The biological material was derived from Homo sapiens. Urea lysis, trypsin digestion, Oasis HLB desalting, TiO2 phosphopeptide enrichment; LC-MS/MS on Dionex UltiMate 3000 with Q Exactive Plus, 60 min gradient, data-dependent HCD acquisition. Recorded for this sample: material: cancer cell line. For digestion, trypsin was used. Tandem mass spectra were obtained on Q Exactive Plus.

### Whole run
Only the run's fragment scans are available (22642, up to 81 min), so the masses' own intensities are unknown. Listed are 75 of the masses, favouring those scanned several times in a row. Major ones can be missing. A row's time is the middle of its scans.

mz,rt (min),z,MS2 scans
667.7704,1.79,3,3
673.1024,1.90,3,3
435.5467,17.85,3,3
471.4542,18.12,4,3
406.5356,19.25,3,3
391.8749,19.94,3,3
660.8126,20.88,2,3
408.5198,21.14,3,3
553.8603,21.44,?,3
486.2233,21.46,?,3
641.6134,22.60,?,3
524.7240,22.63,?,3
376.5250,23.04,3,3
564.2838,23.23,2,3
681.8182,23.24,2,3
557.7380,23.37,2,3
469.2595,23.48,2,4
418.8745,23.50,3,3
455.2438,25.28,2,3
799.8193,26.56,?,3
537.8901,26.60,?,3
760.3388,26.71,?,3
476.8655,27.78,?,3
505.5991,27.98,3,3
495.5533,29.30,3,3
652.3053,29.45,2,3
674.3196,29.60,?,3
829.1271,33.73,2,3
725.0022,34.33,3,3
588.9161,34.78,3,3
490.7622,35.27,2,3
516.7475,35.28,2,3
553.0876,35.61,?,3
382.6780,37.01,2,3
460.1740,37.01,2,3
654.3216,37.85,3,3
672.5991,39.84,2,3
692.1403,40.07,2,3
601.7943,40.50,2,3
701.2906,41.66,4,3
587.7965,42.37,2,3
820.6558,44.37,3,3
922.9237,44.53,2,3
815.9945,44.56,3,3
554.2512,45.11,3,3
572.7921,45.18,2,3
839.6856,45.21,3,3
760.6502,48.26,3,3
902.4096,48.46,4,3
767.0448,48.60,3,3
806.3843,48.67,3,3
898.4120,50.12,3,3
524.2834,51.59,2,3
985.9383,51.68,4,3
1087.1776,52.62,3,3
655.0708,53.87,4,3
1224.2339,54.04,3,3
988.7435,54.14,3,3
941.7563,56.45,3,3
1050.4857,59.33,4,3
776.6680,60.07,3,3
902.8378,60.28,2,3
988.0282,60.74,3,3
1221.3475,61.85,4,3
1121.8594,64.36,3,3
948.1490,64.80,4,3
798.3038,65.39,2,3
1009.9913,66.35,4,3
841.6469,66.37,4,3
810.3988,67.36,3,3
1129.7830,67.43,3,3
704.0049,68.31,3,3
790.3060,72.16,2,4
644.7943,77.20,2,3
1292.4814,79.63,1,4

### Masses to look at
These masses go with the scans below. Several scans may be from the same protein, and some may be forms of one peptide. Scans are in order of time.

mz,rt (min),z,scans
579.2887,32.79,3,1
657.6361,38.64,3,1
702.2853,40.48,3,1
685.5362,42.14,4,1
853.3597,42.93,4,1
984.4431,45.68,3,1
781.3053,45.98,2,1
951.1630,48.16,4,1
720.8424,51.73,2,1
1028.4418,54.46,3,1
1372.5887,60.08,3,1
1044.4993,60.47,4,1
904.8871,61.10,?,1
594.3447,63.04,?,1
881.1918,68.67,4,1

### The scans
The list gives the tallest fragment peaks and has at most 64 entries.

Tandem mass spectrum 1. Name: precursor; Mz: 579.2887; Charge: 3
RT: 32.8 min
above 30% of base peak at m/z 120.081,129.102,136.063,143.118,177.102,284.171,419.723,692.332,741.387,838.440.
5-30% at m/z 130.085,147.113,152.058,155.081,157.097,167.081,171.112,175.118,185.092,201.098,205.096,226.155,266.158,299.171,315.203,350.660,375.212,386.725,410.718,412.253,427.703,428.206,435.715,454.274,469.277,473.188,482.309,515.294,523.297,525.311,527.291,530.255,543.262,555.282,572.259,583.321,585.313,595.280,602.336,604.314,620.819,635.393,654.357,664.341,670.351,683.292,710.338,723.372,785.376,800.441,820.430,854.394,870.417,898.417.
Rank 1: AVQVHS[Phospho]PVPSEAGIHK [secure]
Matched peaks:
147.11: y1
284.17: y2
454.27: y4
525.31: y5
654.36: y6
741.39: y7
838.44: y8
419.72: y8++
171.11: b2
299.17: b3
898.42: b8
129.10: y1-H2O
130.09: y1-NH3
266.16: y2-H2O
723.37: y7-H2O
820.43: y8-H2O
410.72: y8-H2O++
620.82: y12-H3PO4++
710.34: y13-H2O++
604.31: b6-H3PO4
800.44: b8-H3PO4
143.12: a2
870.42: a8
157.10: PS-CO internal
167.08: PS-H2O internal
185.09: PS internal

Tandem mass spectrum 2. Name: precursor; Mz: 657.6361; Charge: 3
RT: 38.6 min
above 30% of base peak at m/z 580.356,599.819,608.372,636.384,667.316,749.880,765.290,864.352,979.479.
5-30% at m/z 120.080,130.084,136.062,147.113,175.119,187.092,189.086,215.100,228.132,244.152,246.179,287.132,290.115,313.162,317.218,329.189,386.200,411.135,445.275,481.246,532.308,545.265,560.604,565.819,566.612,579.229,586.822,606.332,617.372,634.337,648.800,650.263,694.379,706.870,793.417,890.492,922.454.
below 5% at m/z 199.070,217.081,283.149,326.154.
Rank 1: RSS[Phospho]PAADVQGENFSGAAVK [favoured] or RS[Phospho]SPAADVQGENFSGAAVK [outside chance]
The site of the modification is ambiguous.
Matched peaks (top candidate):
147.11: y1
246.18: y2
317.22: y3
445.28: y5
532.31: y6
793.42: y8
922.45: y9
979.48: y10
411.14: b3
579.23: b5
290.12: b5++
650.26: b6
765.29: b7
864.35: b8
130.08: y1-NH3
545.27: y11-H2O++
313.16: b3-H3PO4
481.25: b5-H3PO4
667.32: b7-H3PO4
215.10: DV internal
228.13: VQ internal
287.13: SGAA internal
120.08: F immonium

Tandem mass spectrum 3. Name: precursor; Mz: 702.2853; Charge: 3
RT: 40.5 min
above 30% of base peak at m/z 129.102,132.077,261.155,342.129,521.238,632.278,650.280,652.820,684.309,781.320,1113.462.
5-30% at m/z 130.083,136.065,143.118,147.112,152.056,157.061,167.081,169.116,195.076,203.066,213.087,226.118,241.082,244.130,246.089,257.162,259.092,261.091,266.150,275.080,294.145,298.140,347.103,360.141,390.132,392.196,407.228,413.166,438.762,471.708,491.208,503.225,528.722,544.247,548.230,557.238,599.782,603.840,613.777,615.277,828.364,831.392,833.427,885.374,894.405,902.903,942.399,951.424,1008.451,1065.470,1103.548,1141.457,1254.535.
Rank 1: SDANRAS[Phospho]SGGGGGGLMEEMNK [favoured] or SDANRASS[Phospho]GGGGGGLMEEMNK [outside chance]
The site of the modification is ambiguous.
Matched peaks (top candidate):
147.11: y1
261.16: y2
392.20: y3
521.24: y4
650.28: y5
781.32: y6
894.41: y7
951.42: y8
1008.45: y9
1065.47: y10
203.07: b2
544.25: b5
615.28: b6
129.10: y1-H2O
244.13: y2-NH3
503.23: y4-H2O
902.90: y19-H3PO4++
684.31: b7-H3PO4
828.36: b9-H3PO4
885.37: b10-H3PO4
942.40: b11-H3PO4
471.71: b11-H3PO4++
528.72: b13-H3PO4++
1113.46: b14-H3PO4
557.24: b14-H3PO4++
613.78: b15-H3PO4++
241.08: EE-H2O internal
246.09: MN internal
259.09: EE internal
261.09: ME internal
390.13: MEE internal

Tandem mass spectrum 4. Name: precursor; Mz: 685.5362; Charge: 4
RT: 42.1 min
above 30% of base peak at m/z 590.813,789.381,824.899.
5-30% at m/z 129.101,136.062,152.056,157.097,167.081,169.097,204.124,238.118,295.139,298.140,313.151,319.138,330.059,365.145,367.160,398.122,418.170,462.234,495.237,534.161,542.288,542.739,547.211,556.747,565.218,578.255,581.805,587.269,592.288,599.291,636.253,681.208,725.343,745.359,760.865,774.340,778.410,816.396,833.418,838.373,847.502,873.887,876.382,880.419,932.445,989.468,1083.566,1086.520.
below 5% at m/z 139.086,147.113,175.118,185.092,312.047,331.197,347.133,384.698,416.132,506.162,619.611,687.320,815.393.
Rank 1: ESS[Phospho]PAEPSQAGAYDRLS[Phospho]PHHWEK [favoured] or ES[Phospho]SPAEPSQAGAYDRLS[Phospho]PHHWEK [outside chance]
The site of the modification is ambiguous.
Matched peaks (top candidate):
147.11: y1
462.23: y3
599.29: y4
774.34: y11++
838.37: y13++
873.89: y14++
681.21: b6
129.10: y1-H2O
815.39: y6-H2O
760.87: y12-H3PO4++
789.38: y13-H3PO4++
824.90: y14-H3PO4++
932.45: y16-H3PO4++
534.16: b5-H2O
295.14: PSQ-H2O internal
298.14: PAE internal
313.15: PSQ internal

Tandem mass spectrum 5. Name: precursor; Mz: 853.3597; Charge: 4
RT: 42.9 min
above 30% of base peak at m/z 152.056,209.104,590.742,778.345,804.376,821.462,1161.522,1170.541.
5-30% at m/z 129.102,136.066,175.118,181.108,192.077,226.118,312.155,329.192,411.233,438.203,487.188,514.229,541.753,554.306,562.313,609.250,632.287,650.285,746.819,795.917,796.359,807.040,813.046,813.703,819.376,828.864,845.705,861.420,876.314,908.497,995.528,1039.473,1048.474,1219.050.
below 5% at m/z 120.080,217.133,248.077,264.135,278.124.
Rank 1: AHS[Phospho]EKDQPPFGDSDDS[Phospho]VEADKSSPGIHLER [favoured] or AHS[Phospho]EKDQPPFGDS[Phospho]DDSVEADKSSPGIHLER [outside chance]
The site of the modification is ambiguous.
Matched peaks (top candidate):
175.12: y1
554.31: y4
821.46: y7
411.23: y7++
908.50: y8
995.53: y9
562.31: y10++
845.71: y23+++
209.10: b2
876.31: b7
487.19: b8++
609.25: b10++
861.42: y16-H3PO4++
1048.47: y20-H3PO4++
1170.54: y22-H3PO4++
1219.05: y23-H3PO4++
278.12: b3-H3PO4
650.29: b6-H3PO4
778.35: b7-H3PO4
438.20: b8-H3PO4++
181.11: a2
828.86: precursor-H3PO4++++
226.12: QP internal
514.23: PPFGD internal
120.08: F immonium

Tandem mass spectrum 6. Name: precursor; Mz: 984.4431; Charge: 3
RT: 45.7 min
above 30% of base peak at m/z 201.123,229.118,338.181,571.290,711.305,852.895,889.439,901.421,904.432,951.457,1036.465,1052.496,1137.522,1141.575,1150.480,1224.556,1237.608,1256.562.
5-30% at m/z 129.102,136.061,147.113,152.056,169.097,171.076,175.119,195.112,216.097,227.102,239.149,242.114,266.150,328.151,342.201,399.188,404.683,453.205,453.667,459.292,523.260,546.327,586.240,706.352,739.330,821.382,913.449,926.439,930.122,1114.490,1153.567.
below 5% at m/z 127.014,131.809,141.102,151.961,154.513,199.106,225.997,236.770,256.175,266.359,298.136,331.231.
Rank 1: DLLPS[Phospho]GSRDEPPPASQSTSQDC[Carbamidomethyl]SQALK [favoured] or DLLPSGS[Phospho]RDEPPPASQSTSQDC[Carbamidomethyl]SQALK [outside chance]
The site of the modification is ambiguous.
Matched peaks (top candidate):
147.11: y1
331.23: y3
459.29: y4
546.33: y5
706.35: y6
821.38: y7
1036.47: y9
1137.52: y10
1224.56: y11
852.90: y16++
901.42: y17++
229.12: b2
342.20: b3
1150.48: b10
129.10: y1-H2O
1256.56: y24-H3PO4++
1052.50: b10-H3PO4
1114.49: b21-H2O++
201.12: a2
141.10: PA-CO internal
169.10: PA internal
195.11: PP internal
199.11: EP-CO internal
216.10: SQ internal
227.10: EP internal
266.15: PPA internal

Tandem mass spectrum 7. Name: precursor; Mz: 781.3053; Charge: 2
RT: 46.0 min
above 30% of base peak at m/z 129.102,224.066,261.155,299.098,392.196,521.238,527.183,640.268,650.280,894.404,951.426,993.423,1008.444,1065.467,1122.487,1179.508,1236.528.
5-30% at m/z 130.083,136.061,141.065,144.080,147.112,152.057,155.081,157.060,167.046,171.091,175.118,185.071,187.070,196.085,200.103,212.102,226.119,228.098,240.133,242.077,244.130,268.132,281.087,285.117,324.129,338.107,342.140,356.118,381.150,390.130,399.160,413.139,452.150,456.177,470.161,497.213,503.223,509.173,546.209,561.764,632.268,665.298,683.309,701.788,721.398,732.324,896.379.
Rank 1: AS[Phospho]SGGGGGGLMEEMNK [probable] or ASS[Phospho]GGGGGGLMEEMNK [outside chance]
The site of the modification is ambiguous.
Matched peaks (top candidate):
147.11: y1
261.16: y2
392.20: y3
521.24: y4
650.28: y5
894.40: y7
951.43: y8
1008.44: y9
1065.47: y10
1122.49: y11
1179.51: y12
1236.53: y13
129.10: y1-H2O
244.13: y2-NH3
503.22: y4-H2O
632.27: y5-H2O
141.07: b2-H3PO4
228.10: b3-H3PO4
285.12: b4-H3PO4
342.14: b5-H3PO4
399.16: b6-H3PO4
456.18: b7-H3PO4
683.31: b10-H3PO4
390.13: MEE internal

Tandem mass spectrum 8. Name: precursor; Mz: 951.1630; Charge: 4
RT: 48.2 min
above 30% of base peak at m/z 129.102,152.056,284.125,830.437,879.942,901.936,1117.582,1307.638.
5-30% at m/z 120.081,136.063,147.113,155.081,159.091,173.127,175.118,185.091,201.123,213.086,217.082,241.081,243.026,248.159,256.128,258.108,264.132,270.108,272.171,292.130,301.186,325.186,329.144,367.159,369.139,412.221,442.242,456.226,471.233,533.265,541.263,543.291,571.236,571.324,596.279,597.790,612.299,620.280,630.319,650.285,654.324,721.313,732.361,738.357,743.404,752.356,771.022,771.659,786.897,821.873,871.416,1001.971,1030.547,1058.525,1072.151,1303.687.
Rank 1: SPVQEASS[Phospho]ATDTDTNSQEDPADTASVSSLSLSTGHTK [outside chance] or SPVQEASSATDTDTNS[Phospho]QEDPADTASVSSLSLSTGHTK [outside chance] or SPVQEAS[Phospho]SATDTDTNSQEDPADTASVSSLSLSTGHTK [outside chance] or SPVQEASSAT[Phospho]DTDTNSQEDPADTASVSSLSLSTGHTK [outside chance]
The site of the modification is ambiguous.
Matched peaks (top candidate):
147.11: y1
248.16: y2
442.24: y4
543.29: y5
630.32: y6
743.40: y7
830.44: y8
1030.55: y10
1117.58: y11
1303.69: y13
879.94: y18++
1001.97: y20++
185.09: b2
412.22: b4
541.26: b5
612.30: b6
129.10: y1-H2O
786.90: y16-H2O++
173.13: SL-CO internal
201.12: SL internal
213.09: DP internal
217.08: TD internal
258.11: QE internal
284.13: DPA internal
325.19: PVQ internal
329.14: QEA internal

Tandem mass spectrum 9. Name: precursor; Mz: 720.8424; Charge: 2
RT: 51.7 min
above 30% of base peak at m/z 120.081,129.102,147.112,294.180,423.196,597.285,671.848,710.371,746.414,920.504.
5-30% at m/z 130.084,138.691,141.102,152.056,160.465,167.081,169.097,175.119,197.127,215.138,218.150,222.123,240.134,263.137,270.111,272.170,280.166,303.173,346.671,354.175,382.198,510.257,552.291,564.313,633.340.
Rank 1: [Gln->pyro-Glu]-QKNS[Phospho]PLLSTDFK [secure]
Matched peaks:
147.11: y1
294.18: y2
510.26: y4
597.29: y5
710.37: y6
920.50: y8
240.13: b2
354.18: b3
129.10: y1-H2O
130.08: y1-NH3
552.29: y10-H3PO4++
222.12: b2-H2O
423.20: b4-H3PO4
633.34: b6-H3PO4
746.41: b7-H3PO4
671.85: precursor-H3PO4++
120.08: F immonium

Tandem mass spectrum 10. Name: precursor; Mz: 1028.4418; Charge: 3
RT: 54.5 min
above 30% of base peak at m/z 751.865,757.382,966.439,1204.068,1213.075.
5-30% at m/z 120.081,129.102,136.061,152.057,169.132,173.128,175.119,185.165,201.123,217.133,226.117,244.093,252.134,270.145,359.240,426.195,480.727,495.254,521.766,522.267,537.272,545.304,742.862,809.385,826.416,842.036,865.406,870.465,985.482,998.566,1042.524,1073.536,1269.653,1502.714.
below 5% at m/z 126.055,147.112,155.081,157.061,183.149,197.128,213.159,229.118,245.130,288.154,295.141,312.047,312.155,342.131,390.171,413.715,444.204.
Rank 1: LSSSS[Phospho]PGATVSPSSS[Phospho]DAEYDKLPDADLAR [outside chance] or LSSSSPGATVS[Phospho]PSSS[Phospho]DAEYDKLPDADLAR [outside chance] or LSSSS[Phospho]PGATVSPS[Phospho]SSDAEYDKLPDADLAR [outside chance] or LSSSS[Phospho]PGATVSPSS[Phospho]SDAEYDKLPDADLAR [outside chance]
The site of the modification is ambiguous.
Matched peaks (top candidate):
175.12: y1
359.24: y3
545.30: y5
757.38: y7
870.47: y8
998.57: y9
201.12: b2
288.15: b3
270.15: b3-H2O
444.20: b5-H3PO4
173.13: a2
226.12: PGA internal

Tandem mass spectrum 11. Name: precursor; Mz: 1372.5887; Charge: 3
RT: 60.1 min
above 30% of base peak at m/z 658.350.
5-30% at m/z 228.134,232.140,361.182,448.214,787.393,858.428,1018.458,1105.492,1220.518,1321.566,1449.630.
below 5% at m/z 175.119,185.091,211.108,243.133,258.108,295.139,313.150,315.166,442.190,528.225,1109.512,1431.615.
Rank 1: NLSPSQEEAGLEDGVSGEIS[Phospho]DTELEQTDSC[Carbamidomethyl]AEPLSEGR [outside chance] or NLSPSQEEAGLEDGVS[Phospho]GEISDTELEQTDSC[Carbamidomethyl]AEPLSEGR [outside chance] or NLSPS[Phospho]QEEAGLEDGVSGEISDTELEQTDSC[Carbamidomethyl]AEPLSEGR [outside chance] or NLSPSQEEAGLEDGVSGEISDT[Phospho]ELEQTDSC[Carbamidomethyl]AEPLSEGR [outside chance]
The site of the modification is ambiguous.
Matched peaks (top candidate):
175.12: y1
232.14: y2
361.18: y3
448.21: y4
658.35: y6
787.39: y7
858.43: y8
1018.46: y9
1105.49: y10
1220.52: y11
1321.57: y12
1449.63: y13
228.13: b2
315.17: b3
1431.62: y13-H2O
211.11: b2-NH3
1109.51: b11-NH3
185.09: SP internal
243.13: LE internal
258.11: QE internal
295.14: PSQ-H2O internal
313.15: PSQ internal
442.19: PSQE internal

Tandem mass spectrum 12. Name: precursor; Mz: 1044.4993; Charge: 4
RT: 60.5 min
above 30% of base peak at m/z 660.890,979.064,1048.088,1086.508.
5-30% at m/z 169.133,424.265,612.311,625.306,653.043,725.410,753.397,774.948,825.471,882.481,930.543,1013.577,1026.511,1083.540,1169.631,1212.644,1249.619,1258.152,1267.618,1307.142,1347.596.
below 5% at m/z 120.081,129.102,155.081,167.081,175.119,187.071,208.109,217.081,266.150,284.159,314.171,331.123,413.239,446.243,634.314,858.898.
Rank 1: RGPLSQNGS[Phospho]FGPSPVSGGEC[Carbamidomethyl]S[Phospho]PPLTVEPPVRPLSATLNR [favoured] or RGPLSQNGSFGPS[Phospho]PVSGGEC[Carbamidomethyl]S[Phospho]PPLTVEPPVRPLSATLNR [outside chance]
The site of the modification is ambiguous.
Matched peaks (top candidate):
175.12: y1
660.89: y12++
725.41: y13++
774.95: y14++
825.47: y15++
930.54: y17++
979.06: y18++
653.04: y18+++
424.27: b4
753.40: b7
1013.58: y19-H3PO4++
1026.51: b10-H3PO4
1083.54: b11-H3PO4
1267.62: b13-H3PO4
1347.60: b13-H2O
634.31: b13-H3PO4++
155.08: GP internal
187.07: GE internal
266.15: SPV-H2O internal
284.16: SPV internal
331.12: SGGE internal
120.08: F immonium

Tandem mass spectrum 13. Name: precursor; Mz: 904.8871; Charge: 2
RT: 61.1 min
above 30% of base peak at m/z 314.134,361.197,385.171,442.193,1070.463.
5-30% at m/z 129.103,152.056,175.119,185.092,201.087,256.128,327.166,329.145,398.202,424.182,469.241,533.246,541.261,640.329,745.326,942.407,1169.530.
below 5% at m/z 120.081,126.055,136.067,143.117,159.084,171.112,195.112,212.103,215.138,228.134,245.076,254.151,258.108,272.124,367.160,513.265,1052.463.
Rank 1: SPEAKS[Phospho]PLQSQPHS[Phospho]R [uncertain] or SPEAKS[Phospho]PLQS[Phospho]QPHSR [uncertain]
The site of the modification is ambiguous.
Matched peaks (top candidate):
175.12: y1
185.09: b2
314.13: b3
385.17: b4
513.27: b5
367.16: b4-H2O

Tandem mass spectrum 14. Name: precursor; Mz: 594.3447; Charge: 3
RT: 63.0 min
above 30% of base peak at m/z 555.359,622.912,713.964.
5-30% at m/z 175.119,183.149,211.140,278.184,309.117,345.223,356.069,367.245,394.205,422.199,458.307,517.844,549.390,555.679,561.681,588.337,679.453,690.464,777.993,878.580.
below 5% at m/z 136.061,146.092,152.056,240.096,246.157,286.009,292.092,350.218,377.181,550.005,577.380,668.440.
Rank 1: QQS[Phospho]LPLRPIIPLVAR [secure]
Matched peaks:
175.12: y1
246.16: y2
345.22: y3
458.31: y4
555.36: y5
278.18: y5++
668.44: y6
878.58: y8
517.84: y9++
622.91: y11++
679.45: y12++
713.96: y13-H3PO4++
777.99: y14-H3PO4++
240.10: b2-NH3
561.68: precursor-H3PO4+++
588.34: precursor-H2O+++
367.25: PLR internal
577.38: PLRPI internal
690.46: PLRPII internal

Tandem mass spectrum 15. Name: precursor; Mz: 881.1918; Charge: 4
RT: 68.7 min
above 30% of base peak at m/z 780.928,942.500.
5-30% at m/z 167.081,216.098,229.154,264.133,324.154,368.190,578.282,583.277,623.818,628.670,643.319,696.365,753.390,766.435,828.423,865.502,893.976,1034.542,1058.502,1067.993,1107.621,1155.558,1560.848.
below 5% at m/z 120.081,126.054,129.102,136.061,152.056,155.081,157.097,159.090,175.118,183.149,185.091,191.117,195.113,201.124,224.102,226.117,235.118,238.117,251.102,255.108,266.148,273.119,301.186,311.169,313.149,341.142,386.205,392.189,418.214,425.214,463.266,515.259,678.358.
Rank 1: GGTLGGGTLGPPS[Phospho]PPGAPSPPEPGGEIELVFRPHPL [uncertain] or GGTLGGGT[Phospho]LGPPSPPGAPSPPEPGGEIELVFRPHPL [outside chance]
The site of the modification is ambiguous.
Matched peaks (top candidate):
229.15: y2
463.27: y4
766.44: y6
865.50: y7
1107.62: y9
1560.85: y14
780.93: y14++
893.98: y16++
942.50: y17++
628.67: y17+++
1034.54: y19++
216.10: b3
386.21: b5
311.17: b4-H2O
368.19: b5-H2O
425.21: b6-H2O
583.28: b8-H2O
696.37: b9-H2O
753.39: b10-H2O
155.08: GP internal
157.10: PS-CO internal
167.08: PS-H2O internal
185.09: PS internal
195.11: PP internal
226.12: PGA internal
235.12: PH internal
273.12: GGGT internal
313.15: GAPS internal
324.15: PPE internal
341.14: EPGG internal
120.08: F immonium

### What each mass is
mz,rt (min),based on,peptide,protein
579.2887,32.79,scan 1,AVQVHS[Phospho]PVPSEAGIHK,IPCEF1 (or a close relative)
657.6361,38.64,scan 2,RSS[Phospho]PAADVQGENFSGAAVK (site uncertain),a variant or close relative of LILRB4
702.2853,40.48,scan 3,SDANRAS[Phospho]SGGGGGGLMEEMNK (site uncertain),EVL
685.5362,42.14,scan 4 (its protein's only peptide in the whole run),ESS[Phospho]PAEPSQAGAYDRLS[Phospho]PHHWEK (site uncertain),ZNF174 (rests on one peptide)
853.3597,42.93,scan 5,AHS[Phospho]EKDQPPFGDSDDS[Phospho]VEADKSSPGIHLER (site uncertain),MDC1
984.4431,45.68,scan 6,DLLPS[Phospho]GSRDEPPPASQSTSQDC[Carbamidomethyl]SQALK (site uncertain),MIA3
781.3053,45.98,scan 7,AS[Phospho]SGGGGGGLMEEMNK (site uncertain),EVL
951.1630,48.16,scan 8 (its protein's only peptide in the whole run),SPVQEASS[Phospho]ATDTDTNSQEDPADTASVSSLSLSTGHTK (only a guess),"FAM91A1, if the peptide is right (rests on one peptide)"
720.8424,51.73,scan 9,[Gln->pyro-Glu]-QKNS[Phospho]PLLSTDFK,RNF214
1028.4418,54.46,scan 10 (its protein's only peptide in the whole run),LSSSS[Phospho]PGATVSPSSS[Phospho]DAEYDKLPDADLAR (only a guess),"NCOA7, if the peptide is right (rests on one peptide)"
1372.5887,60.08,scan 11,NLSPSQEEAGLEDGVSGEIS[Phospho]DTELEQTDSC[Carbamidomethyl]AEPLSEGR (site uncertain),PARN
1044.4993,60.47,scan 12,RGPLSQNGS[Phospho]FGPSPVSGGEC[Carbamidomethyl]S[Phospho]PPLTVEPPVRPLSATLNR (uncertain),"MIA3, if the peptide is right"
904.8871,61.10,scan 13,SPEAKS[Phospho]PLQSQPHS[Phospho]R (site uncertain),EVL
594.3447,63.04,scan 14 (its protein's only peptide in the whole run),QQS[Phospho]LPLRPIIPLVAR,TBC1D22B (rests on one peptide)
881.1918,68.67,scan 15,GGTLGGGTLGPPS[Phospho]PPGAPSPPEPGGEIELVFRPHPL (site uncertain),RING1

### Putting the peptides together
- Scans 3, 7 and 13: 3 peptides of Ena/VASP-like protein (EVL, Q9UI08). These scans cover residues 253-273 and 349-363 of its 416 residues.